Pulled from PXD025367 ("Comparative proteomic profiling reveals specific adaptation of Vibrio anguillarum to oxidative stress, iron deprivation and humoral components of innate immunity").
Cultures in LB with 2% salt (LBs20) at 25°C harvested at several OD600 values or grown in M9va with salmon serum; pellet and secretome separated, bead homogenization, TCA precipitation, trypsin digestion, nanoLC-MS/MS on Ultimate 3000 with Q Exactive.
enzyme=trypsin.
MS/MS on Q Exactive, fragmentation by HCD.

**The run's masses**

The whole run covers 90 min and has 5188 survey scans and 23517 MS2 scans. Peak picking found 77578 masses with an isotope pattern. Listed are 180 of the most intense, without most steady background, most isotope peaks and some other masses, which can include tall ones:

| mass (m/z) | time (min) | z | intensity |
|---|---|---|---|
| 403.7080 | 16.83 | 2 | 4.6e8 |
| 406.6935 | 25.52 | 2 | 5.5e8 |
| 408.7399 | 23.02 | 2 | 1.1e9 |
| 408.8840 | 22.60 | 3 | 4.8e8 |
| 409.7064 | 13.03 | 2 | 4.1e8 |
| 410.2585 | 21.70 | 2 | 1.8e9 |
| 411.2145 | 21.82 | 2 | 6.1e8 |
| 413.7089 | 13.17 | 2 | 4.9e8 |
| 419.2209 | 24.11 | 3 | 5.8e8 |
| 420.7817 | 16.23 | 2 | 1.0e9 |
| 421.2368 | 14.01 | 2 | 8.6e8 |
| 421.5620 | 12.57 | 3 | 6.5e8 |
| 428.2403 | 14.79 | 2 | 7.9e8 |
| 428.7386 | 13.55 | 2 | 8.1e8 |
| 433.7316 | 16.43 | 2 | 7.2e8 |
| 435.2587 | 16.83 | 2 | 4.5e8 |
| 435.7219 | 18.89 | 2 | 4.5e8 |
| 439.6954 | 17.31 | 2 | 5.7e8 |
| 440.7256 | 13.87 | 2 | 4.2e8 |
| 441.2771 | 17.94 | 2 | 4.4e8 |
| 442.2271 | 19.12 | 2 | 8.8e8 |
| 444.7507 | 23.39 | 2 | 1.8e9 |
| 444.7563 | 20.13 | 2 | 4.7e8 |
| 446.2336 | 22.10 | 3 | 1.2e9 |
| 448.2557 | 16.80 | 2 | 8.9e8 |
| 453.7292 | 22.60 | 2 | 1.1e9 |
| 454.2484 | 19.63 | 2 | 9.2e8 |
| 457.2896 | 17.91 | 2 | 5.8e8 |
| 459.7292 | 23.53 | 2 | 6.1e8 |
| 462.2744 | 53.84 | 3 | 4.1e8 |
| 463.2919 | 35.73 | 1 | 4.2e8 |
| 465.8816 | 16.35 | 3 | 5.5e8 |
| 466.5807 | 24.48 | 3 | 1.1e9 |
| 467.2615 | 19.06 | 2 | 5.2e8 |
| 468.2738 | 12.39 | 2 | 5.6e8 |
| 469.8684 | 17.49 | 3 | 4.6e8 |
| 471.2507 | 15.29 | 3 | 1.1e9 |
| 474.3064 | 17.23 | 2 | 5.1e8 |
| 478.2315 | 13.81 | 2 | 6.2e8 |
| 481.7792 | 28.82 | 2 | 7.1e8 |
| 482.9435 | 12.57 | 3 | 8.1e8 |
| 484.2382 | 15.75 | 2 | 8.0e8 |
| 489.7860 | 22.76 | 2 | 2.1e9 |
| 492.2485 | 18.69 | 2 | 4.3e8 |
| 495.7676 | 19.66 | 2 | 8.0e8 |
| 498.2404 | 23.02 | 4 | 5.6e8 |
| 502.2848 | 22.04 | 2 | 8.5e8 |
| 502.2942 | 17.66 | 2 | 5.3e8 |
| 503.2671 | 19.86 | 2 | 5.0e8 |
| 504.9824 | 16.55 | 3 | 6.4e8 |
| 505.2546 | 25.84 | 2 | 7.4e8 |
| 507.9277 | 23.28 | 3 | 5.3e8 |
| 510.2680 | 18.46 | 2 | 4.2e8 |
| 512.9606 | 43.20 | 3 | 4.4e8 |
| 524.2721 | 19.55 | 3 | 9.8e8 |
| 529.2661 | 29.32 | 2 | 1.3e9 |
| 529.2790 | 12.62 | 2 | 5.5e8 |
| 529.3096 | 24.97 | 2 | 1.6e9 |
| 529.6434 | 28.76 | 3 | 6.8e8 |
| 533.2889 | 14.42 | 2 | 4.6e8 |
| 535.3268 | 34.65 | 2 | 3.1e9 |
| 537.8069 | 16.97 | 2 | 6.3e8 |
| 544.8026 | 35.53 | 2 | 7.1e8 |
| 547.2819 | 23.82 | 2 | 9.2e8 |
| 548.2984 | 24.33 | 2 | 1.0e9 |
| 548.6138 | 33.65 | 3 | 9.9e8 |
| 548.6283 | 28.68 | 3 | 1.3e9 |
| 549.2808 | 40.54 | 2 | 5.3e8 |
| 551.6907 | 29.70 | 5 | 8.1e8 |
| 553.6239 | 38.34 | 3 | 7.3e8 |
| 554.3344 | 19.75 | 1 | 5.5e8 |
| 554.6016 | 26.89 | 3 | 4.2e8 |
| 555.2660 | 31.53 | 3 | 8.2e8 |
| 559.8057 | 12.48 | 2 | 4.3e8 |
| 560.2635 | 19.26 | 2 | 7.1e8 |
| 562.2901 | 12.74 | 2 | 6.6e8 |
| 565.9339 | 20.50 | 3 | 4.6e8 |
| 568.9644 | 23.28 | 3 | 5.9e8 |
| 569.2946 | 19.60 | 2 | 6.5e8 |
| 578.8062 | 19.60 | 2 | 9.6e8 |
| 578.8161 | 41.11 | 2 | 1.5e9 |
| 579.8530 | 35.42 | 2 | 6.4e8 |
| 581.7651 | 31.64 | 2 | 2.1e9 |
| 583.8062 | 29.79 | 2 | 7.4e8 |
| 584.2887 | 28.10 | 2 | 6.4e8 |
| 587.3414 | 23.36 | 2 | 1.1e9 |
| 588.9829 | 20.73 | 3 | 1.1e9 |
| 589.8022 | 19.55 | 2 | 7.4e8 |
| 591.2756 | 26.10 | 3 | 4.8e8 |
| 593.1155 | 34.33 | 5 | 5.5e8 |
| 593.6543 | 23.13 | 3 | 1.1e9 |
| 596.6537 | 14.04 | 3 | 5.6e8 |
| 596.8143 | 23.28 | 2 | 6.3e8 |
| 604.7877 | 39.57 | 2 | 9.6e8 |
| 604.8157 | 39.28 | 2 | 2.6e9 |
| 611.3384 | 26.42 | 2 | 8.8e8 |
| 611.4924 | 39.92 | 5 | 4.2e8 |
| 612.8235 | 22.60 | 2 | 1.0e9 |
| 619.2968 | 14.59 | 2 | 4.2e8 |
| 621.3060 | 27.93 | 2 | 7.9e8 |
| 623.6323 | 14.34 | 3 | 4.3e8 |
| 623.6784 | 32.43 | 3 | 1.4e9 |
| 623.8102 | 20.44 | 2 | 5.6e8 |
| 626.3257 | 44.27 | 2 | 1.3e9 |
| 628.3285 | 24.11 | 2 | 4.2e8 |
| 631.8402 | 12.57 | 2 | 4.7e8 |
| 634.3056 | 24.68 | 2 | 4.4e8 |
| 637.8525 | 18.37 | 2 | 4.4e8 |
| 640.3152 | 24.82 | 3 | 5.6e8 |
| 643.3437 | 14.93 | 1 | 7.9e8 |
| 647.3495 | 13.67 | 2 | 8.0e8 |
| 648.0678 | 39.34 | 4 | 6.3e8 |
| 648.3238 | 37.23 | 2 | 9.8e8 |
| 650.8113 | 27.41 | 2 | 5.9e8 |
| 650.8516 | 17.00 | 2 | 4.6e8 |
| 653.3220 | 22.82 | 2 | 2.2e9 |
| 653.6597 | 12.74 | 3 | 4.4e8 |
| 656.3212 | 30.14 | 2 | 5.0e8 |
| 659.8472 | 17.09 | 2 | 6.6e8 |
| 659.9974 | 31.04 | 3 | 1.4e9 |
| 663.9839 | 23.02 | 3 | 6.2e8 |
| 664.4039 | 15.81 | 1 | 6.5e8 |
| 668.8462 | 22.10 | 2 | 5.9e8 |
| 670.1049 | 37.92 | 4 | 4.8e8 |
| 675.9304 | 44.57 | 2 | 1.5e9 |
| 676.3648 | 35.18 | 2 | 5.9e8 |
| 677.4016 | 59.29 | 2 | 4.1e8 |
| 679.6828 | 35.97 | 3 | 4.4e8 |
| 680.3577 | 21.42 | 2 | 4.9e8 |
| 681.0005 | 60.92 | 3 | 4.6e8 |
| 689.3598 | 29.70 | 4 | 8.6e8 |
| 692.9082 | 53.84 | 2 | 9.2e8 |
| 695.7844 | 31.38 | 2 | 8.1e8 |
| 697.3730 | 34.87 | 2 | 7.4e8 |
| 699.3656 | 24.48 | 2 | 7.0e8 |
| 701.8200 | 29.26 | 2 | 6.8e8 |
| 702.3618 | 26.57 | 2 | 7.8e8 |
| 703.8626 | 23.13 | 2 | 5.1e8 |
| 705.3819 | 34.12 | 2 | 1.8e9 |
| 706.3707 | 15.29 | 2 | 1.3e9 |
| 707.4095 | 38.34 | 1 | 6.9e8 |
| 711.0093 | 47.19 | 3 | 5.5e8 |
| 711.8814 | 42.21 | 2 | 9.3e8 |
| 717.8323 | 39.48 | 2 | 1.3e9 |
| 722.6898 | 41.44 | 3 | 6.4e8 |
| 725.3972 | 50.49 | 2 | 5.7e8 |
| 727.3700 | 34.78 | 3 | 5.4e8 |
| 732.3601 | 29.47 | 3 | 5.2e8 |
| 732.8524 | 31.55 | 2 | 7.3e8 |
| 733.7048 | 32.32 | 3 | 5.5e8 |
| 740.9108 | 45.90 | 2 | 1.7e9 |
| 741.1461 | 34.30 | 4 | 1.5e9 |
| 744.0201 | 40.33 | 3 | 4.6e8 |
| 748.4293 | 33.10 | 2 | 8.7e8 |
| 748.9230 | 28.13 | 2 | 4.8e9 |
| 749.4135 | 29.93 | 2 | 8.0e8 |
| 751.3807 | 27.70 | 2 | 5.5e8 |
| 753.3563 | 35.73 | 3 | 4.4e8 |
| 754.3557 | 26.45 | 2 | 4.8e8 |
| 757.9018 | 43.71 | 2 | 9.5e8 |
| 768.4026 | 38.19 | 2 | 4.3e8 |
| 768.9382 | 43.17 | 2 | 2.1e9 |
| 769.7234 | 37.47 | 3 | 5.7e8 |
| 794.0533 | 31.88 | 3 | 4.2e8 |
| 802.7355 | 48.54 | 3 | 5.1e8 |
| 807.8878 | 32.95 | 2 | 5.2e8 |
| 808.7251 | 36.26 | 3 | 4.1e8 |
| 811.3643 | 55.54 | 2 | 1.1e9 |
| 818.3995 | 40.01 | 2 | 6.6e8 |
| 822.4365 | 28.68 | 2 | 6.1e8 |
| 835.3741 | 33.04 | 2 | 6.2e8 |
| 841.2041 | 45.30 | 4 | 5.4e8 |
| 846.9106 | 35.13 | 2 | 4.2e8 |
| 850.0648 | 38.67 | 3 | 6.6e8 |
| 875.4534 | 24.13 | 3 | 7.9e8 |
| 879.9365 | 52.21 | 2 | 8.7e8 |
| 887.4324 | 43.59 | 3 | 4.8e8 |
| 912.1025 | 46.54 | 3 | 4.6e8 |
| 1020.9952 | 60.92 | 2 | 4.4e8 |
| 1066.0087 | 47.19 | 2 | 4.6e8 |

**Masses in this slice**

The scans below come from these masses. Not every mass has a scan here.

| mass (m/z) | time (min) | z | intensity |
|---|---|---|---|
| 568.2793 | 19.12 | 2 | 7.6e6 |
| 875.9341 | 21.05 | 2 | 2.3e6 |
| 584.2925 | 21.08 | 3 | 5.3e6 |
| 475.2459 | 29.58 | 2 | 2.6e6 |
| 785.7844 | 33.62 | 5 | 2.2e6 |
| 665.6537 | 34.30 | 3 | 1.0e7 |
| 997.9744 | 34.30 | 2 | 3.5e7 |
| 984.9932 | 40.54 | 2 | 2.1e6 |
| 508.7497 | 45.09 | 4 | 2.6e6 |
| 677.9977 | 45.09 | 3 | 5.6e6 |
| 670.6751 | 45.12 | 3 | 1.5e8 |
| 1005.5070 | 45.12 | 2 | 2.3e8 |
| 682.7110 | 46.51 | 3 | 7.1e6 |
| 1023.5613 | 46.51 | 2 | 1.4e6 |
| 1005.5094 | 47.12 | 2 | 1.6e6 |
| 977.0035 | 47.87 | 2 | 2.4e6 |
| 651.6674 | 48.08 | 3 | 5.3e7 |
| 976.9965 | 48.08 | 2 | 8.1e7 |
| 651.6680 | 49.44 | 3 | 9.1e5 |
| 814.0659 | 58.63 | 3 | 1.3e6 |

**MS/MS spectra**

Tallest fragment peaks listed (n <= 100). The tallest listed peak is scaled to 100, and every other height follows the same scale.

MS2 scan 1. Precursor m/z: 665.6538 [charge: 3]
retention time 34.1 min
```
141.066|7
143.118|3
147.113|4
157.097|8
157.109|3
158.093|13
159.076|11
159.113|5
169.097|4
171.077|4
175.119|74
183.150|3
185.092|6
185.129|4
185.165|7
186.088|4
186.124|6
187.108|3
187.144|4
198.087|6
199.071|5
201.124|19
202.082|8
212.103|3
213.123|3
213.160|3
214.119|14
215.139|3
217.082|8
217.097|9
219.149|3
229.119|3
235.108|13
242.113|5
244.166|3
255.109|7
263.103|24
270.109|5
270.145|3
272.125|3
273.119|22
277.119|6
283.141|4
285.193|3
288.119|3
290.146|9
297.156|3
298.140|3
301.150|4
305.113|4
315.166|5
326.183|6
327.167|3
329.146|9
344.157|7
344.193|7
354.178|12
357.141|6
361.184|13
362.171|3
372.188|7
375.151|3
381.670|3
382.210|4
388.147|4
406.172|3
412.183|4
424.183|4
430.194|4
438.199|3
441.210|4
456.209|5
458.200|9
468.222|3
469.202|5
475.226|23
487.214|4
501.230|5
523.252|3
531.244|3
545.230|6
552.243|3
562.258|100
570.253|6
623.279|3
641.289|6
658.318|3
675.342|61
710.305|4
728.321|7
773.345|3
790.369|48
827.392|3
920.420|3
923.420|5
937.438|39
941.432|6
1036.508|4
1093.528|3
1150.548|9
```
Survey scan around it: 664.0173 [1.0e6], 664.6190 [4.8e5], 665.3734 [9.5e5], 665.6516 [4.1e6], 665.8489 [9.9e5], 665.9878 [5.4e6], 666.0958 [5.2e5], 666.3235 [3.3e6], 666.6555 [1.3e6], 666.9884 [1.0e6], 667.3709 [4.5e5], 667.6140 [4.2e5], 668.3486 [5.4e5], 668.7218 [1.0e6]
Interpreted peaks: 562.26 [y5], 175.12 [y1], 675.34 [y6], 790.37 [y7], 937.44 [y8], 263.10 [FD internal], 475.23 [y4], 273.12 [b4], 201.12 [IS internal], 214.12 [GGV internal], 235.11 [FD-CO internal], 158.09 [y1-NH3], 361.18 [y3], 354.18 [b5-H2O], 159.08 [b2], 290.15 [y2], 329.15 [GGVD internal], 1150.55 [y11], 458.20 [y4-NH3], 202.08 [SN internal], 217.08 [DT internal], 157.10 [GV internal], 141.07 [b2-H2O], 372.19 [b5], 728.32 [b9-H2O], 344.19 [a5], 344.16 [y3-NH3], 255.11 [b4-H2O], 641.29 [b8-H2O], 545.23 [y5-NH3], 198.09 [b3-H2O], 570.25 [b7-H2O], 941.43 [b12-H2O], 270.11 [DTA-H2O internal], 159.11 [SV-CO internal], 315.17 [ISN internal], 199.07 [DT-H2O internal], 469.20 [b6-H2O], 169.10 [SV-H2O internal], 301.15 [SVGG internal], 388.15 [SNAD internal], 487.21 [b6], 1036.51 [y9], 430.19 [DISN internal], 186.09 [NA internal], 229.12 [DI internal], 187.11 [SV internal], 658.32 [y6-NH3], 773.35 [y7-NH3], 288.12 [DTA internal], 1093.53 [y10], 920.42 [y8-NH3], 272.13 [GVD internal], 362.17 [VFD internal], 157.11 [y1-H2O], 375.15 [DTAS internal], 827.39 [b10-H2O], 297.16 [ISN-H2O internal]
Peptide: GTGGVDTASVGGVFDISNADR (near certain, 99%)

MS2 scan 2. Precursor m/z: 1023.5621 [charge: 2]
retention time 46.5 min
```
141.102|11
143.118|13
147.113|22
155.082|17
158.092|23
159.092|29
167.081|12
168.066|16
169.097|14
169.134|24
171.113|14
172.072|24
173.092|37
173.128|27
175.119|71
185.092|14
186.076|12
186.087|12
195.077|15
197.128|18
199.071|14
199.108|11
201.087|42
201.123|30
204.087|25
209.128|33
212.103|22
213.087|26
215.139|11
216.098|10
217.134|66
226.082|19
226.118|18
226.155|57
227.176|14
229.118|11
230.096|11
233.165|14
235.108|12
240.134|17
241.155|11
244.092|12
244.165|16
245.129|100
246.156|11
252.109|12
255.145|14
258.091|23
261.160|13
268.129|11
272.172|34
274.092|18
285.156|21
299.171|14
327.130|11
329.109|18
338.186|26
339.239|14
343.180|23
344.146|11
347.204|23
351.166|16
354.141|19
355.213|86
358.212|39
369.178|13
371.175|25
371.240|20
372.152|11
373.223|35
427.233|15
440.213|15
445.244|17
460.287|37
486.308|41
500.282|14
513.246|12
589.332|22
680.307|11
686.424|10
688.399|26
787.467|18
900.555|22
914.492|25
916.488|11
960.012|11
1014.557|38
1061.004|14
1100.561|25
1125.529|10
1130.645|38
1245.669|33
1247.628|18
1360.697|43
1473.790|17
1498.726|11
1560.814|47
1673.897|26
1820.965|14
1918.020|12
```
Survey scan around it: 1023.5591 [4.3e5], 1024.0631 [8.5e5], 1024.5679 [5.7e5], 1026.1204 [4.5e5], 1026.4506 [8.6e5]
Interpreted peaks: 355.21 [b3-H2O], 175.12 [y1], 226.16 [b2], 1560.81 [y14], 1360.70 [y12], 486.31 [b4], 358.21 [PFL internal], 1130.65 [y10], 1014.56 [prec-H2O 2+], 460.29 [y4], 373.22 [b3], 209.13 [b2-NH3], 1245.67 [y11], 688.40 [y6], 1673.90 [y15], 158.09 [y1-NH3], 347.20 [y3], 589.33 [y5], 900.56 [y8], 787.47 [y7], 1473.79 [y13], 445.24 [PFLS internal], 1820.97 [y16], 1918.02 [y17], 246.16 [y2], 344.15 [LDD internal], 686.42 [b6]
Peptide: KPFLSLDDTELVVEITAR (near certain, 99%)

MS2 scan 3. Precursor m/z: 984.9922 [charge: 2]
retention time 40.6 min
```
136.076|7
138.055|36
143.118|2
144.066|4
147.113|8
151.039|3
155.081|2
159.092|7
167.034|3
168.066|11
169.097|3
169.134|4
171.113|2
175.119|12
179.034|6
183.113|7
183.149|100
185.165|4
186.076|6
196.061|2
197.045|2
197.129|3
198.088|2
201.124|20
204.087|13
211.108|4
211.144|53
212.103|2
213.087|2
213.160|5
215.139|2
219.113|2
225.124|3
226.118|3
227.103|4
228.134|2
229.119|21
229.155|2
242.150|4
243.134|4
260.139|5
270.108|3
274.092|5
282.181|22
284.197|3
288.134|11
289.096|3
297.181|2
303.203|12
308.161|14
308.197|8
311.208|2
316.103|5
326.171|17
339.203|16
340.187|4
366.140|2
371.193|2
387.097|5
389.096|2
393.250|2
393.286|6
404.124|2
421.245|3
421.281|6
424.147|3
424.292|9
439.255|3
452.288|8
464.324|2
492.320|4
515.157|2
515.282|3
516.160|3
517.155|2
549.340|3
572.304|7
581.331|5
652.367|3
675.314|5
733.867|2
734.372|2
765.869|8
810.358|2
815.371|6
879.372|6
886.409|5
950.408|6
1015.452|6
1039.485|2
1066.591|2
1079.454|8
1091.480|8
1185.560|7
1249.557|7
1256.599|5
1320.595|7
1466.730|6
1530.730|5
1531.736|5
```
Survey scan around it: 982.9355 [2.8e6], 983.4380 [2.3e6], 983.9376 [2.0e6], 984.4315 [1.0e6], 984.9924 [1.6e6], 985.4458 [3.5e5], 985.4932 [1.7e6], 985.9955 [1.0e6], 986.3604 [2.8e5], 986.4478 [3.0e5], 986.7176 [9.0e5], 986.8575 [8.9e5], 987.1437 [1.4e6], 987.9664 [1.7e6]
Interpreted peaks: 282.18 [PIA internal], 229.12 [b2], 201.12 [a2], 326.17 [b3], 339.20 [PIAG internal], 308.16 [b3-H2O], 303.20 [y3], 765.87 [y16 2+], 308.20 [PLP internal], 452.29 [PIAGI internal], 1079.45 [y11], 147.11 [y1], 1249.56 [y13], 1320.60 [y14], 572.30 [y6], 1185.56 [y13-CH4SO], 421.28 [PLPI internal], 1466.73 [y16-CH4SO], 950.41 [y10], 879.37 [y9], 1015.45 [y11-CH4SO], 815.37 [y9-CH4SO], 1256.60 [y14-CH4SO], 1531.74 [y16 13C], 1530.73 [y16], 581.33 [PIAGIE internal], 886.41 [y10-CH4SO], 675.31 [y7], 492.32 [PLPIA internal], 211.11 [b2-H2O], 242.15 [IAG internal], 421.25 [b4-H2O], 515.28 [y5], 439.26 [b4], 549.34 [PLPIAG internal], 270.11 [GPD internal], 229.16 [y2-NH3], 371.19 [AGIE internal], 734.37 [y16-CH4SO 2+ 13C], 733.87 [y16-CH4SO 2+]
Peptide: EVPLPIAGIEAGM[+15.9949]CGPDGVK (near certain, 99%)

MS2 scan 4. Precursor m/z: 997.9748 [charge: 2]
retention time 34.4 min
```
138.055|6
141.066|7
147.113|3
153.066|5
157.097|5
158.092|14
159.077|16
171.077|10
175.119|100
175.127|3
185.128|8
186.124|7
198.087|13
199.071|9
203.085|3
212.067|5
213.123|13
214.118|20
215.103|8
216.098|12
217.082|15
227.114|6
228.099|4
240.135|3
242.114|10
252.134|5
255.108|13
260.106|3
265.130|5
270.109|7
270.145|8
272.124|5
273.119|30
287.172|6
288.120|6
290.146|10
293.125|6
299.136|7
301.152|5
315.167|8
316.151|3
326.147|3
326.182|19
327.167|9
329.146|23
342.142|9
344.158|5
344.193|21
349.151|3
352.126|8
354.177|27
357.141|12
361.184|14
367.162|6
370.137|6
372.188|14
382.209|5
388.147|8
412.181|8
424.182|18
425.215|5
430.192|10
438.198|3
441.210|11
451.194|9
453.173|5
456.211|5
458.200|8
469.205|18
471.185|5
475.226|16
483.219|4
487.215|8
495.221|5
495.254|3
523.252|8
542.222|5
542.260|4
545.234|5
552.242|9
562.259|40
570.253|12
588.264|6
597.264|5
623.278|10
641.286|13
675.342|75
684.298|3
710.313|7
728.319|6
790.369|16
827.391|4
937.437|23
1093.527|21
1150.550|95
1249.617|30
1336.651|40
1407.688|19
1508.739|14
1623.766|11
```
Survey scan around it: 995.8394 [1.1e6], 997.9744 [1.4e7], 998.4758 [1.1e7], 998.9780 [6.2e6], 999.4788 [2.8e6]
The same neutral mass as scan 1, at another charge and at about the same time. The peaks in common include scan 1's y3, y4, y5, y6, y7, y8, y10 and y11.
Interpreted peaks: 175.12 [y1], 1150.55 [y11], 675.34 [y6], 562.26 [y5], 1336.65 [y13], 273.12 [b4], 1249.62 [y12], 354.18 [b5-H2O], 937.44 [y8], 329.15 [GGVD internal], 344.19 [a5], 1093.53 [y10], 214.12 [GGV internal], 1407.69 [y14], 469.21 [b6-H2O], 790.37 [y7], 159.08 [b2], 475.23 [y4], 217.08 [DT internal], 372.19 [b5], 361.18 [y3], 1508.74 [y15], 158.09 [y1-NH3], 198.09 [b3-H2O], 255.11 [b4-H2O], 641.29 [b8-H2O], 570.25 [b7-H2O], 216.10 [b3], 1623.77 [y16], 430.19 [DISN internal], 290.15 [y2], 199.07 [DT-H2O internal], 458.20 [y4-NH3], 487.22 [b6], 315.17 [ISN internal], 215.10 [VD internal], 388.15 [SNAD internal], 141.07 [b2-H2O], 270.11 [DTA-H2O internal], 588.26 [b7], 288.12 [DTA internal], 728.32 [b9-H2O], 157.10 [GV internal], 272.12 [GVD internal], 545.23 [y5-NH3], 301.15 [SVGG internal], 344.16 [y3-NH3], 827.39 [b10-H2O], 316.15 [VDT internal]
Peptide: GTGGVDTASVGGVFDISNADR (near certain, 99%)

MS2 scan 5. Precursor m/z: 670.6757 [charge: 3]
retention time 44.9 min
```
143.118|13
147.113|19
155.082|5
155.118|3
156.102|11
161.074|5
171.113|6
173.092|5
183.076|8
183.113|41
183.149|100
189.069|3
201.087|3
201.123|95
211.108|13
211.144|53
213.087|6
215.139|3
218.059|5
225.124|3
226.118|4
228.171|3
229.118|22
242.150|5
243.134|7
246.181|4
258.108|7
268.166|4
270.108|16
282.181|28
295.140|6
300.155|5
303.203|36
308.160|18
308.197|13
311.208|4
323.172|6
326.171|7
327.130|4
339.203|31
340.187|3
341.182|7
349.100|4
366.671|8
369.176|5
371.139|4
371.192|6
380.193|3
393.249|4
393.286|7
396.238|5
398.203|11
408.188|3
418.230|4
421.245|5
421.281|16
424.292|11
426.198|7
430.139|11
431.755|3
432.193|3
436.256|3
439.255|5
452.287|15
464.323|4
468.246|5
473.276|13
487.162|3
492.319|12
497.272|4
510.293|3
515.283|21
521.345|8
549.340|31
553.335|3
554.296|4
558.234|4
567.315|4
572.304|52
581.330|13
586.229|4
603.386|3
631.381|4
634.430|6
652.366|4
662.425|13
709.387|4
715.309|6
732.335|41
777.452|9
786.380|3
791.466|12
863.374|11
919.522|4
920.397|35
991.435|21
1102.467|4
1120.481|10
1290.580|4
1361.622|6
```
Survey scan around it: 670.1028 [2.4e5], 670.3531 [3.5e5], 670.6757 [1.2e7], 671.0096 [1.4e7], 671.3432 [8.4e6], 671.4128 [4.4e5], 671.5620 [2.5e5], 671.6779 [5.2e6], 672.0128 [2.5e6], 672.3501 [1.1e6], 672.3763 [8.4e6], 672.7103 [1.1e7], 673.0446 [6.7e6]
Compared with scan 3, this peptide measures about 41.04 Da heavier. Shared peaks include that scan's b2, b3, b4, y1, y3, y5 and y6. Shifted by that mass: that scan's y9 to 920.40, y10 to 991.44, y11 to 1120.48, y13 to 1290.58, y14 to 1361.62.
Interpreted peaks: 183.15 [PL-CO internal], 201.12 [a2], 211.14 [PL internal], 572.30 [y6], 732.34 [y7], 303.20 [y3], 920.40 [y9], 549.34 [PLPIAG internal], 339.20 [PIAG internal], 282.18 [PIA internal], 229.12 [b2], 515.28 [y5], 991.44 [y10], 147.11 [y1], 308.16 [b3-H2O], 421.28 [PLPI internal], 270.11 [GPD internal], 452.29 [PIAGI internal], 211.11 [b2-H2O], 308.20 [PLP internal], 143.12 [GI-CO internal], 581.33 [PIAGIE internal], 492.32 [PLPIA internal], 430.14 [C[+57.0215]GPD internal], 863.37 [y8], 1120.48 [y11], 777.45 [b8], 366.67 [y7 2+], 183.08 [EA-H2O internal], 243.13 [IE internal], 326.17 [b3], 258.11 [EAG internal], 171.11 [GI internal], 371.19 [AGIE internal], 715.31 [y7-NH3], 213.09 [PD internal], 1361.62 [y14], 242.15 [IAG internal], 155.08 [GP internal], 173.09 [EA-CO internal], 421.25 [b4-H2O], 439.26 [b4], 300.16 [GIE internal], 218.06 [C[+57.0215]G internal], 369.18 [PDGV internal], 161.07 [GM-CO internal], 246.18 [y2], 497.27 [y5-H2O], 554.30 [y6-H2O], 327.13 [GPDG internal], 631.38 [b6-H2O], 349.10 [GMC[+57.0215] internal], 1102.47 [y11-H2O], 1290.58 [y13], 418.23 [y4], 786.38 [y16 2+], 225.12 [IE-H2O internal], 201.09 [EA internal], 215.14 [IE-CO internal], 432.19 [y8 2+], 228.17 [y2-H2O], 189.07 [GM internal]
Peptide: EVPLPIAGIEAGMC[+57.0215]GPDGVK (near certain, 99%)

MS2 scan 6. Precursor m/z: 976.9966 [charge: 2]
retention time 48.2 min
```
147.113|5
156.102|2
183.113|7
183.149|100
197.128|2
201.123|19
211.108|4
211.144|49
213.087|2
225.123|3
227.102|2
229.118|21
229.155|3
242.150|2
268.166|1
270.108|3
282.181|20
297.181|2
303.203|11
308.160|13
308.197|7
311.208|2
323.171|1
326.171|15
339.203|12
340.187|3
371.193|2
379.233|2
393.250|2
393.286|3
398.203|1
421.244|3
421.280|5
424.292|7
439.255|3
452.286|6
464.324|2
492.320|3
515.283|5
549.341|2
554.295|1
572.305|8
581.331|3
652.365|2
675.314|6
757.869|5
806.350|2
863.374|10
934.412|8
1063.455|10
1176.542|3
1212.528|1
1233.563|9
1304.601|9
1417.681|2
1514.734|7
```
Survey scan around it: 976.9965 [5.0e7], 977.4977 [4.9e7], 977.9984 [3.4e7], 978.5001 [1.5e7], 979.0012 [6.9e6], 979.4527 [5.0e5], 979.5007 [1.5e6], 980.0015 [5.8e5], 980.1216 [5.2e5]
Against scan 5, the neutral mass is about 57.03 Da lighter. The peaks in common include scan 5's b2, b3, b4, y1, y3, y5 and y6. Moved by the same mass: scan 5's y7 to 675.31, y8 to 806.35, y9 to 863.37, y10 to 934.41, y11 to 1063.46.
Interpreted peaks: 183.15 [PL-CO internal], 211.14 [PL internal], 229.12 [b2], 282.18 [PIA internal], 201.12 [a2], 326.17 [b3], 308.16 [b3-H2O], 339.20 [PIAG internal], 303.20 [y3], 863.37 [y9], 1063.46 [y11], 1304.60 [y14], 1233.56 [y13], 572.31 [y6], 934.41 [y10], 1514.73 [y16], 308.20 [PLP internal], 675.31 [y7], 452.29 [PIAGI internal], 147.11 [y1], 757.87 [y16 2+], 515.28 [y5], 421.28 [PLPI internal], 211.11 [b2-H2O], 581.33 [PIAGIE internal], 229.16 [y2-NH3], 1176.54 [y12], 270.11 [GPD internal], 439.26 [b4], 492.32 [PLPIA internal], 421.24 [b4-H2O], 549.34 [PLPIAG internal], 371.19 [AGIE internal], 806.35 [y8], 1417.68 [y15], 197.13 [VP internal], 213.09 [PD internal], 242.15 [IAG internal], 554.30 [y6-H2O]
Peptide: EVPLPIAGIEAGMCGPDGVK (near certain, 99%)

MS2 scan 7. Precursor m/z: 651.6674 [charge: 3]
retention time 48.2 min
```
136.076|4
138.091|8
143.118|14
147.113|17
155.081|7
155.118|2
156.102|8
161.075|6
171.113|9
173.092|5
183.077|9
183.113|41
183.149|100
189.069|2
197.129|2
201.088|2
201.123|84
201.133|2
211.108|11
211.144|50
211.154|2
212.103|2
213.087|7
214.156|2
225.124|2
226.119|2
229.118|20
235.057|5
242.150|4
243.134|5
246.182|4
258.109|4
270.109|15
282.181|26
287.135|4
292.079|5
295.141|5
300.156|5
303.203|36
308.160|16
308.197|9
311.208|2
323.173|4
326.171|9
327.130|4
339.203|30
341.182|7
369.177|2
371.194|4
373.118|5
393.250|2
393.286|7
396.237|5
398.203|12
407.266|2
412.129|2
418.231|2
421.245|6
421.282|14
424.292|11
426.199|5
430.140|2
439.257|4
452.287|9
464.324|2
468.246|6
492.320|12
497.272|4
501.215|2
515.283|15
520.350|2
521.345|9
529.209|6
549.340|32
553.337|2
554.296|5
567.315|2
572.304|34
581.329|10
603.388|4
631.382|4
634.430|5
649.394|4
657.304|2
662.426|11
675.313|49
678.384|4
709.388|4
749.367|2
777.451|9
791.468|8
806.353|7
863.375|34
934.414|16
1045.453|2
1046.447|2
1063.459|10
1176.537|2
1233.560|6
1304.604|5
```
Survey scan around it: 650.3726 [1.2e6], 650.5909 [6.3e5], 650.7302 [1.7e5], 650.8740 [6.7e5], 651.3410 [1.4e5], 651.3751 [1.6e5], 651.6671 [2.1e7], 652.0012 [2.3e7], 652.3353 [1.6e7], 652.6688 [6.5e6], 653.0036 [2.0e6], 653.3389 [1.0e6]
Same neutral mass as scan 6, at another charge and at about the same time. Shared peaks include that scan's y7, y8, y9, y10, y11, y12, y13 and y14.
Interpreted peaks: 183.15 [PL-CO internal], 201.12 [a2], 211.14 [PL internal], 675.31 [y7], 303.20 [y3], 863.38 [y9], 572.30 [y6], 549.34 [PLPIAG internal], 339.20 [PIAG internal], 282.18 [PIA internal], 229.12 [b2], 147.11 [y1], 934.41 [y10], 308.16 [b3-H2O], 270.11 [GPD internal], 515.28 [y5], 421.28 [PLPI internal], 143.12 [GI-CO internal], 492.32 [PLPIA internal], 211.11 [b2-H2O], 581.33 [PIAGIE internal], 1063.46 [y11], 308.20 [PLP internal], 777.45 [b8], 183.08 [EA-H2O internal], 326.17 [b3], 171.11 [GI internal], 452.29 [PIAGI internal], 213.09 [PD internal], 155.08 [GP internal], 806.35 [y8], 161.08 [GM-CO internal], 1233.56 [y13], 421.25 [b4-H2O], 235.06 [MC internal], 373.12 [CGPD internal], 292.08 [GMC internal], 173.09 [EA-CO internal], 554.30 [y6-H2O], 243.13 [IE internal], 1304.60 [y14], 300.16 [GIE internal], 258.11 [EAG internal], 246.18 [y2], 631.38 [b6-H2O], 371.19 [AGIE internal], 439.26 [b4], 327.13 [GPDG internal], 497.27 [y5-H2O], 242.15 [IAG internal], 649.39 [b6], 369.18 [PDGV internal], 225.12 [IE-H2O internal], 1176.54 [y12], 201.09 [EA internal], 407.27 [VPLP internal], 1045.45 [y11-H2O], 197.13 [VP internal], 189.07 [GM internal], 657.30 [y7-H2O], 418.23 [y4]
Peptide: EVPLPIAGIEAGMCGPDGVK (near certain, 99%)

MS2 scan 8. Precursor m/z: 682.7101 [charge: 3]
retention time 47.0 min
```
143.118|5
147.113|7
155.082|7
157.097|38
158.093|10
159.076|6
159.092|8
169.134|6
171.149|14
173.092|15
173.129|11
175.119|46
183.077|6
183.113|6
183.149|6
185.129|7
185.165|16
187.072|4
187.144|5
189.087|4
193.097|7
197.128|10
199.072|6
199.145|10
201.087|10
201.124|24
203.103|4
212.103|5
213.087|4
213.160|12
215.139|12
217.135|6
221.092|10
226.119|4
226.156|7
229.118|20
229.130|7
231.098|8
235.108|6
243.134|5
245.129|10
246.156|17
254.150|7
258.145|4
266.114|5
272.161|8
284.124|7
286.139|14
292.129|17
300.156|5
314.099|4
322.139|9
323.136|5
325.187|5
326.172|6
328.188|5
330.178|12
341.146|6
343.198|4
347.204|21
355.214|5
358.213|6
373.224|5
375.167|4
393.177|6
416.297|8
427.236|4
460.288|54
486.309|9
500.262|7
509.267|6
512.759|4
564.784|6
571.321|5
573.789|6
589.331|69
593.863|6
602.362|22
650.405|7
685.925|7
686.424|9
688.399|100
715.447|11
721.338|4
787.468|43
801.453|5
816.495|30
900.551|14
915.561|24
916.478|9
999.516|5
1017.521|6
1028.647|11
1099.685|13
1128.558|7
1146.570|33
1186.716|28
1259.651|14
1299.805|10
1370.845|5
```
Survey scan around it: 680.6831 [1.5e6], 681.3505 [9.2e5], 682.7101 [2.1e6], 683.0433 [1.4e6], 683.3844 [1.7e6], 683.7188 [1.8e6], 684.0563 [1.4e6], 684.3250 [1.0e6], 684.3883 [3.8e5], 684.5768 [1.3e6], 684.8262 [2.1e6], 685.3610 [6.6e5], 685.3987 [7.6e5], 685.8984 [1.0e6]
The same neutral mass as scan 2, in a different charge state and at about the same time. Shared peaks include scan 2's y1, y2, y3, y4, y5, y6, y7 and y8.
Interpreted peaks: 688.40 [y6], 589.33 [y5], 460.29 [y4], 175.12 [y1], 787.47 [y7], 1146.57 [b10], 201.12 [LS internal], 347.20 [y3], 229.12 [LD internal], 246.16 [y2], 185.17 [LV-CO internal], 173.09 [TA internal], 900.55 [y8], 171.15 [VV-CO internal], 1259.65 [b11], 213.16 [LV internal], 215.14 [IT internal], 330.18 [y3-NH3], 173.13 [LS-CO internal], 158.09 [y1-NH3], 245.13 [PF internal], 199.15 [VV internal], 197.13 [IT-H2O internal], 686.42 [b6], 486.31 [b4], 916.48 [b8], 231.10 [TE internal], 500.26 [b9-H2O 2+], 226.16 [b2], 155.08 [TA-H2O internal], 229.13 [y2-NH3], 1128.56 [b10-H2O], 217.14 [PF-CO internal], 573.79 [b10 2+], 564.78 [b10-H2O 2+], 509.27 [b9 2+], 358.21 [PFL internal], 1017.52 [b9], 183.11 [LS-H2O internal], 571.32 [y5-H2O], 243.13 [EL internal], 187.14 [IT-CO internal], 373.22 [b3], 328.19 [VVE internal], 355.21 [b3-H2O], 999.52 [b9-H2O], 801.45 [b7], 213.09 [TE-H2O internal], 203.10 [TE-CO internal]
Peptide: KPFLSLDDTELVVEITAR (near certain, 99%)

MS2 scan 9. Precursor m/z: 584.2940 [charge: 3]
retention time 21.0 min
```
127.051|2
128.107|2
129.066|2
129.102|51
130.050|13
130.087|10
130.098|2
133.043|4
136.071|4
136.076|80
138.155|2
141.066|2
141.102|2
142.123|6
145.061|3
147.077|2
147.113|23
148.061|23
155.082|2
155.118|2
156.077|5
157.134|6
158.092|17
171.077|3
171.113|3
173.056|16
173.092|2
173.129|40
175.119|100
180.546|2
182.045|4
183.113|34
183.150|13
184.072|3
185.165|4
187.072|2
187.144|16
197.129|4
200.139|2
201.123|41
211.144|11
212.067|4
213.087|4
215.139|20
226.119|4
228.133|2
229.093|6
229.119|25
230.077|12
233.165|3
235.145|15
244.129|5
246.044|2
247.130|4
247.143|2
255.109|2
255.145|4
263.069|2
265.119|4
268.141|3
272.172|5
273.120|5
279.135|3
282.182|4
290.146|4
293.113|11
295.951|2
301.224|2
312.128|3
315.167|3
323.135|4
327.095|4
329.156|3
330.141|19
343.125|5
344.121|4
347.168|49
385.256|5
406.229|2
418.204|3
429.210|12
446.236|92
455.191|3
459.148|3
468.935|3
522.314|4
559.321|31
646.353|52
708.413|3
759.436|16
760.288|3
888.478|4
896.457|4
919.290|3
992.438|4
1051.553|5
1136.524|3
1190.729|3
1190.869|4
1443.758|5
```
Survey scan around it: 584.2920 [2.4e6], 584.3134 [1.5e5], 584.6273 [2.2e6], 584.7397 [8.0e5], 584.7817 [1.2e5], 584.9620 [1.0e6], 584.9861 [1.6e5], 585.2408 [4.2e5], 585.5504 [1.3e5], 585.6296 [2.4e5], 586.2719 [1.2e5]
Interpreted peaks: 175.12 [y1], 446.24 [y4], 136.08 [imm(Y)], 646.35 [y6], 347.17 [y3], 201.12 [a2], 559.32 [y5], 229.12 [b2], 330.14 [y3-NH3], 158.09 [y1-NH3], 173.06 [GD internal], 759.44 [y7], 429.21 [y4-NH3], 230.08 [DN internal], 293.11 [YE internal], 229.09 [NN internal], 273.12 [y2-NH3], 244.13 [DK internal], 888.48 [y8], 265.12 [YE-CO internal], 344.12 [DNN internal], 992.44 [b8], 290.15 [y2], 145.06 [GD-CO internal], 315.17 [a3], 459.15 [DNND internal], 329.16 [y3-H2O]
Peptide: LDNNDKYEISIVGDR (near certain, 99%)

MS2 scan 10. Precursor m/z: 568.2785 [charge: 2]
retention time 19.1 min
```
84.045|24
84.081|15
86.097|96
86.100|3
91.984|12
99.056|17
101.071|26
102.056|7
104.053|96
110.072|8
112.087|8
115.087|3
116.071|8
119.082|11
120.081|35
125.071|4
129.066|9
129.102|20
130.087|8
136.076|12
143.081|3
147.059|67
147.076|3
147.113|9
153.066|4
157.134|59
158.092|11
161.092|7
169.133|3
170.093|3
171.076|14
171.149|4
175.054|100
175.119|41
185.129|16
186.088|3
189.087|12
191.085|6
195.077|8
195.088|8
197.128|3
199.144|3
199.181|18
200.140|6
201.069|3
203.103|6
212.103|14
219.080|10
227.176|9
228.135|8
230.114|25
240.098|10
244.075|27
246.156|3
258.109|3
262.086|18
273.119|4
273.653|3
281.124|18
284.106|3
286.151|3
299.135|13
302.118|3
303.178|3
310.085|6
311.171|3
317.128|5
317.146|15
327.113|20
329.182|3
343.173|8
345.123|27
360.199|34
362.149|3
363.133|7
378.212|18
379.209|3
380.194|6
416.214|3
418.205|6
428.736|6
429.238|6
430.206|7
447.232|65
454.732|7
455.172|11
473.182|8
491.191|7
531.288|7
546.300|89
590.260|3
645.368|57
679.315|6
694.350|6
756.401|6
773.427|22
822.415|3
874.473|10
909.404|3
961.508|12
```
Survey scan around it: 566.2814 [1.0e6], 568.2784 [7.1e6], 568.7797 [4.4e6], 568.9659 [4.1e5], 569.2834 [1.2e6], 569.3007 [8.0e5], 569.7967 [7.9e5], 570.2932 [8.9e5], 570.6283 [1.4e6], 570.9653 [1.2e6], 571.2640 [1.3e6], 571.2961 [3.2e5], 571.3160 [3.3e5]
Interpreted peaks: 175.05 [b1], 104.05 [imm(M)], 546.30 [y6], 147.06 [a1], 447.23 [y5], 645.37 [y7], 175.12 [y1], 360.20 [y4], 244.08 [b2-H2O], 345.12 [b3-H2O], 101.07 [imm(Q)], 230.11 [TQ internal], 84.05 [imm(Q-NH3)], 773.43 [y8], 262.09 [b2], 378.21 [y8-H2O 2+], 317.15 [STQ internal], 212.10 [TQ-H2O internal], 171.08 [ST-H2O internal], 299.14 [STQ-H2O internal], 189.09 [ST internal], 961.51 [y10], 158.09 [y1-NH3], 874.47 [y9], 129.07 [GA internal], 228.14 [QV internal], 343.17 [y4-NH3], 473.18 [b4-H2O], 112.09 [imm(R-NH3)], 363.13 [b3], 491.19 [b4], 161.09 [ST-CO internal], 430.21 [y5-NH3], 429.24 [y9-H2O 2+ 13C], 200.14 [QV-CO internal], 756.40 [y8-NH3], 428.74 [y9-H2O 2+], 171.15 [VV-CO internal], 273.12 [SGGA internal], 286.15 [y3-NH3], 590.26 [b5], 329.18 [TQV internal], 186.09 [GGA internal], 416.21 [STQV internal], 273.65 [y6 2+], 311.17 [TQV-H2O internal], 199.14 [VV internal], 303.18 [y3], 246.16 [y2]
Peptide: [+43.0058]-MSTQVVSGGAR (very likely, 90%)

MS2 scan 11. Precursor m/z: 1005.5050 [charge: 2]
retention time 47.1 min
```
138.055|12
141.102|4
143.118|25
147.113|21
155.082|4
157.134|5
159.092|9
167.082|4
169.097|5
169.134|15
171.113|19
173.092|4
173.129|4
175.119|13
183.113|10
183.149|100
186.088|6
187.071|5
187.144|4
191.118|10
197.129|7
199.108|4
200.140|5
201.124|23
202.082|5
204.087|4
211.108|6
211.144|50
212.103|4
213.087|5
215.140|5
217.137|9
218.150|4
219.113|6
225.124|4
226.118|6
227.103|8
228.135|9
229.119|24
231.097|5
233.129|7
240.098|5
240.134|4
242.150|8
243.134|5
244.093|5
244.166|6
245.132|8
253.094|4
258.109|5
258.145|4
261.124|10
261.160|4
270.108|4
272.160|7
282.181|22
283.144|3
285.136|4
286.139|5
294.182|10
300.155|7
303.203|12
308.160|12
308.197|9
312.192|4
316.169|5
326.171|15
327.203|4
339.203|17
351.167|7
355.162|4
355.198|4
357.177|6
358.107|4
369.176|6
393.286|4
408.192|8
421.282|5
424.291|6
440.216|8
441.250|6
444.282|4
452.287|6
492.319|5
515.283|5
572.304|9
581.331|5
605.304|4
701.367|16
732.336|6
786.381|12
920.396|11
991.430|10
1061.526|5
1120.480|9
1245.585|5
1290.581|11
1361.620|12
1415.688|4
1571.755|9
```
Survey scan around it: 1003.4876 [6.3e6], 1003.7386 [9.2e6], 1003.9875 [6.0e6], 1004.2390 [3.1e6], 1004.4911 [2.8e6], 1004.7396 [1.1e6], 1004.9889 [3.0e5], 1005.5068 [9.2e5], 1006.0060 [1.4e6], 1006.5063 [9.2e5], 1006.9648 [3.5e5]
The same neutral mass as scan 5, at another charge, but 2 min later. Shared peaks include scan 5's y6, y7, y9, y10, y11, y13, y14 and y16 2+.
Interpreted peaks: 229.12 [b2], 201.12 [a2], 282.18 [PIA internal], 147.11 [y1], 339.20 [PIAG internal], 326.17 [b3], 308.16 [b3-H2O], 303.20 [y3], 1361.62 [y14], 786.38 [y16 2+], 920.40 [y9], 1290.58 [y13], 991.43 [y10], 572.30 [y6], 308.20 [PLP internal], 1120.48 [y11], 1571.76 [y16], 242.15 [IAG internal], 300.16 [GIE internal], 732.34 [y7], 369.18 [PDGV internal], 211.11 [b2-H2O], 452.29 [PIAGI internal], 258.11 [EAG internal], 515.28 [y5], 421.28 [PLPI internal], 581.33 [PIAGIE internal], 240.10 [EAG-H2O internal], 492.32 [PLPIA internal], 270.11 [GPD internal]
Peptide: EVPLPIAGIEAGMC[+57.0215]GPDGVK (near certain, 99%)

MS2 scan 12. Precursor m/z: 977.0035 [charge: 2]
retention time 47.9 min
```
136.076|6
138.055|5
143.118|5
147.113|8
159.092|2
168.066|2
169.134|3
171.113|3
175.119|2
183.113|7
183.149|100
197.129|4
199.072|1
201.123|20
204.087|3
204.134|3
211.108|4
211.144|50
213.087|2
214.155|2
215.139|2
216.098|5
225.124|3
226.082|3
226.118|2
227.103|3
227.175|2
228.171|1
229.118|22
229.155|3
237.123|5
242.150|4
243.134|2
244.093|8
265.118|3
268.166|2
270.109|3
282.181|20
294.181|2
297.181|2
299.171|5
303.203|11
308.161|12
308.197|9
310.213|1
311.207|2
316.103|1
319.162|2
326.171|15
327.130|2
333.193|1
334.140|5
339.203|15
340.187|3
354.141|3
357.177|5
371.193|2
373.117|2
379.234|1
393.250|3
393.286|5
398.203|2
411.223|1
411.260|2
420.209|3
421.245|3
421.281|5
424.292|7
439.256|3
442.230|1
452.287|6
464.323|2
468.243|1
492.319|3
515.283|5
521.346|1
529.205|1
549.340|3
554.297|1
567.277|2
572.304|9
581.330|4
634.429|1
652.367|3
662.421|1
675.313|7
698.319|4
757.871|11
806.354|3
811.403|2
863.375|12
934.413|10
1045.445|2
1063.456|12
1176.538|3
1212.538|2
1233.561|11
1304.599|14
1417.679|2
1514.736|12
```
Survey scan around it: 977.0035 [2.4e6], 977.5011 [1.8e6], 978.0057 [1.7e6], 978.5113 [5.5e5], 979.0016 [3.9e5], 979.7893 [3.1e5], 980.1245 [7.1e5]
The same neutral mass as scan 7, at another charge and at about the same time. The peaks in common include scan 7's y7, y8, y9, y10, y11, y12, y13 and y14.
Interpreted peaks: 229.12 [b2], 201.12 [a2], 282.18 [PIA internal], 326.17 [b3], 339.20 [PIAG internal], 1304.60 [y14], 308.16 [b3-H2O], 1514.74 [y16], 1063.46 [y11], 863.38 [y9], 1233.56 [y13], 303.20 [y3], 757.87 [y16 2+], 934.41 [y10], 572.30 [y6], 308.20 [PLP internal], 147.11 [y1], 675.31 [y7], 452.29 [PIAGI internal], 515.28 [y5], 421.28 [PLPI internal], 211.11 [b2-H2O], 581.33 [PIAGIE internal], 242.15 [IAG internal], 806.35 [y8], 270.11 [GPD internal], 492.32 [PLPIA internal], 421.25 [b4-H2O], 439.26 [b4], 1176.54 [y12], 549.34 [PLPIAG internal], 229.16 [y2-NH3], 1045.45 [y11-H2O], 371.19 [AGIE internal], 373.12 [CGPD internal], 411.26 [a4], 327.13 [GPDG internal], 1417.68 [y15], 554.30 [y6-H2O], 228.17 [y2-H2O], 310.21 [VPL internal]
Peptide: EVPLPIAGIEAGMCGPDGVK (very likely, 90%)

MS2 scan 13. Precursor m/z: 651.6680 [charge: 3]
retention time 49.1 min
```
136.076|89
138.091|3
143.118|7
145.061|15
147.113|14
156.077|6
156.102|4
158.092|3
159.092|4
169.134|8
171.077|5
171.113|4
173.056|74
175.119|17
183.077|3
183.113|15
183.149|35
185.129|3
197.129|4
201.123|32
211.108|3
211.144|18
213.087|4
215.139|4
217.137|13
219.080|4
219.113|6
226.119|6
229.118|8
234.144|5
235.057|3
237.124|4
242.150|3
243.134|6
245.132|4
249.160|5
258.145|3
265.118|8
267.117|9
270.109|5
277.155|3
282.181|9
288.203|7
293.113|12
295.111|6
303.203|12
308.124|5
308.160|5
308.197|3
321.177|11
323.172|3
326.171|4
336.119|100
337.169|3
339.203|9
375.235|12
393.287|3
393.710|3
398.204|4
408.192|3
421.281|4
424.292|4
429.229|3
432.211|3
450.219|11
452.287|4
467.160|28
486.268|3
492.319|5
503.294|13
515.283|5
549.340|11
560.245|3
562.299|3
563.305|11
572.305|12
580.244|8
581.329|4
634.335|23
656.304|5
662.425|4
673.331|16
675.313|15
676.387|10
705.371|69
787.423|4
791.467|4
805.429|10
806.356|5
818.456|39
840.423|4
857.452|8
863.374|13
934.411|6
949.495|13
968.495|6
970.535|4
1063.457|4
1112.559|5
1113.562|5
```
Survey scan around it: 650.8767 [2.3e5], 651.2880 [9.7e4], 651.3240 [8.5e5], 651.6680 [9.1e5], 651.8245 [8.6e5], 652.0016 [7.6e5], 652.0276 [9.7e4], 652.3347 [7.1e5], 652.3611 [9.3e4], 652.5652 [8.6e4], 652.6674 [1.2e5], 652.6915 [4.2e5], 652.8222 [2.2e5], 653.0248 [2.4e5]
Same precursor as scan 7. The peaks in common include that scan's y3, y5, y6, y7, y8, y9, y10 and y11.
Interpreted peaks: 201.12 [a2], 675.31 [y7], 147.11 [y1], 863.37 [y9], 303.20 [y3], 572.31 [y6], 229.12 [b2], 934.41 [y10], 308.16 [b3-H2O], 806.36 [y8], 515.28 [y5], 1063.46 [y11], 326.17 [b3], 211.11 [b2-H2O], 258.15 [y5 2+]
Peptide: EVPLPIAGIEAGMCGPDGVK (very likely, 90%)

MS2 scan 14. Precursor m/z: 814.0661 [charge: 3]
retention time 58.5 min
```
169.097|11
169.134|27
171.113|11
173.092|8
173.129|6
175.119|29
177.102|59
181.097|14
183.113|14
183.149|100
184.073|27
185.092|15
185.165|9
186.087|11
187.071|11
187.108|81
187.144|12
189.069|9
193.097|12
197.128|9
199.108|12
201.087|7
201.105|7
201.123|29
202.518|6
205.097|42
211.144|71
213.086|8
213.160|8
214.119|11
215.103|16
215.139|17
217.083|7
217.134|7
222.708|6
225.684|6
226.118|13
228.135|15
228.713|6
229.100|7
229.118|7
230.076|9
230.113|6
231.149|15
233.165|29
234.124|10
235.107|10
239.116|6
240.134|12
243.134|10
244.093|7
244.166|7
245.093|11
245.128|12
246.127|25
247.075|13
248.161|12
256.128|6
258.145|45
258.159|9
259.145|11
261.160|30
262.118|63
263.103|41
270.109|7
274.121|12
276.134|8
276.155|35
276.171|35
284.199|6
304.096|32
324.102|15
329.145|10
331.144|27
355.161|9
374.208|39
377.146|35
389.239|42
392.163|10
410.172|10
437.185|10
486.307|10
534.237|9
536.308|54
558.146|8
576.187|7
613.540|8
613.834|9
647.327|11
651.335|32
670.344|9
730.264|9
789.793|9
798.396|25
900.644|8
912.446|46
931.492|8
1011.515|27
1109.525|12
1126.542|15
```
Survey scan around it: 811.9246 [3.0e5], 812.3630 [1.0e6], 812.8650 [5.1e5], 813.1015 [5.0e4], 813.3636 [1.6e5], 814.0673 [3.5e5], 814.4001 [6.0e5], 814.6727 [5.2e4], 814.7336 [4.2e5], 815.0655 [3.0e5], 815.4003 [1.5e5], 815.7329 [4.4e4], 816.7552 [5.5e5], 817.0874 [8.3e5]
Interpreted peaks: 262.12 [GFG internal], 536.31 [y4], 912.45 [y7], 258.15 [y2-H2O], 389.24 [y3], 374.21 [PLY internal], 276.16 [y2], 276.17 [b2], 377.15 [NFD internal], 651.34 [y5], 304.10 [GMD internal], 1011.52 [y8], 331.14 [C[+57.0215]LG internal], 798.40 [y6], 1126.54 [y9], 1109.53 [y9-NH3], 259.15 [b2-NH3], 329.15 [DVN internal], 410.17 [FDF internal], 437.19 [LYC[+57.0215] internal], 486.31 [b4], 534.24 [PLYC[+57.0215] internal], 258.16 [b2-H2O]
Peptide: KFPLYC[+57.0215]LGFGMDVNFDFLEK (near certain, 99%)

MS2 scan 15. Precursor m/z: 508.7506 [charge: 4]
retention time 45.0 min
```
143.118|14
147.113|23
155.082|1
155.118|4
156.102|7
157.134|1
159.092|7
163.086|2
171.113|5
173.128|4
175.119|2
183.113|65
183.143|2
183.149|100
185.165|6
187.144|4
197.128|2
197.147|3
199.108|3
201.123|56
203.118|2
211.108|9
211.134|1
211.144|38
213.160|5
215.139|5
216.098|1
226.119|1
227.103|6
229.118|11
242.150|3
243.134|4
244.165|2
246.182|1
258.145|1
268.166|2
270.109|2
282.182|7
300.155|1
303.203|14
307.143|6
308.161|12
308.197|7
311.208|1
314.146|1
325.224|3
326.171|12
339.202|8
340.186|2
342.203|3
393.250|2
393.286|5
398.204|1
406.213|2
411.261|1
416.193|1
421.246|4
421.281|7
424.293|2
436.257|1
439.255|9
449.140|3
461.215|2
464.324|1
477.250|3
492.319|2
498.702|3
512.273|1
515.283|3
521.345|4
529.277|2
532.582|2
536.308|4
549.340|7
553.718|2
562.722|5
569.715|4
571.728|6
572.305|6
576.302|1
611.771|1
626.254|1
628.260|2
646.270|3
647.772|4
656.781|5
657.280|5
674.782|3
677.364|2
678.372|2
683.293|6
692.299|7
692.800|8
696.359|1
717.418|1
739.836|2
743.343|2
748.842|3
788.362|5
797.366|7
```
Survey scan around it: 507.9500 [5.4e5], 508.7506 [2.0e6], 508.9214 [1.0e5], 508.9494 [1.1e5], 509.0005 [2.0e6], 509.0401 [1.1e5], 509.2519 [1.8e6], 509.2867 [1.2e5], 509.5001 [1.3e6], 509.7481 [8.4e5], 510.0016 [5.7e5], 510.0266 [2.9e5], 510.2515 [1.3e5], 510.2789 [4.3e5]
Against scan 5, this peptide measures about 21.97 Da heavier. Shared peaks include that scan's b2, b3, b4, y1, y2, y3, y5 and y6. Moved by the same mass, divided by the ion's charge: scan 5's y16 2+ to 797.37.
Interpreted peaks: 201.12 [a2], 147.11 [y1], 303.20 [y3], 326.17 [b3], 308.16 [b3-H2O], 229.12 [b2], 211.11 [b2-H2O], 439.26 [b4], 339.20 [PIAG internal], 692.80 [y14 2+ 13C], 421.28 [PLPI internal], 692.30 [y14 2+], 308.20 [PLP internal], 549.34 [PLPIAG internal], 282.18 [PIA internal], 797.37 [y16 2+], 571.73 [y11 2+], 683.29 [y14-H2O 2+], 572.31 [y6], 788.36 [y16-H2O 2+], 657.28 [y13 2+ 13C], 656.78 [y13 2+], 562.72 [y11-H2O 2+], 536.31 [b5], 421.25 [b4-H2O], 748.84 [y15 2+], 242.15 [IAG internal], 515.28 [y5], 270.11 [GPD internal], 739.84 [y15-H2O 2+], 492.32 [PLPIA internal], 246.18 [y2], 411.26 [a4], 258.15 [y5 2+]
Peptide: EVPLPIAGIEAGMC[+57.0215]GPDGVK plus a sodium ion in place of a proton (+21.982 Da), site not determined (very likely, 90%)

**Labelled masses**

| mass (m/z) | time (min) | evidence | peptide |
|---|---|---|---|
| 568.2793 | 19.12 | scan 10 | [+43.0058]-MSTQVVSGGAR |
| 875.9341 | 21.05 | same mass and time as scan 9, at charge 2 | LDNNDKYEISIVGDR |
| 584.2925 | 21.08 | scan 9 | LDNNDKYEISIVGDR |
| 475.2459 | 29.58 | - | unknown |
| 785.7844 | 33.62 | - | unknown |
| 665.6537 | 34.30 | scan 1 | GTGGVDTASVGGVFDISNADR |
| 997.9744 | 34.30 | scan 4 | GTGGVDTASVGGVFDISNADR |
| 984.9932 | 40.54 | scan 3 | EVPLPIAGIEAGM[+15.9949]CGPDGVK |
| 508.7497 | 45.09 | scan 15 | EVPLPIAGIEAGMC[+57.0215]GPDGVK, carrying a sodium ion in place of a proton (+21.982 Da) at an undetermined site |
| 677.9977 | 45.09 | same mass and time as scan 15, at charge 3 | EVPLPIAGIEAGMC[+57.0215]GPDGVK with a sodium ion in place of a proton (+21.982 Da) (unlocalised) |
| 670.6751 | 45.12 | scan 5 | EVPLPIAGIEAGMC[+57.0215]GPDGVK |
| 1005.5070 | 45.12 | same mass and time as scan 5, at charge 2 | EVPLPIAGIEAGMC[+57.0215]GPDGVK |
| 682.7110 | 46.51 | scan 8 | KPFLSLDDTELVVEITAR |
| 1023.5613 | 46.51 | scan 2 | KPFLSLDDTELVVEITAR |
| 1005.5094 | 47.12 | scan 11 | EVPLPIAGIEAGMC[+57.0215]GPDGVK |
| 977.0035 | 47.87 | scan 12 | EVPLPIAGIEAGMCGPDGVK |
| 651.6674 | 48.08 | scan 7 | EVPLPIAGIEAGMCGPDGVK |
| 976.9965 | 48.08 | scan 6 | EVPLPIAGIEAGMCGPDGVK |
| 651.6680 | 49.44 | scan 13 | EVPLPIAGIEAGMCGPDGVK |
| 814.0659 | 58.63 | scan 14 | KFPLYC[+57.0215]LGFGMDVNFDFLEK |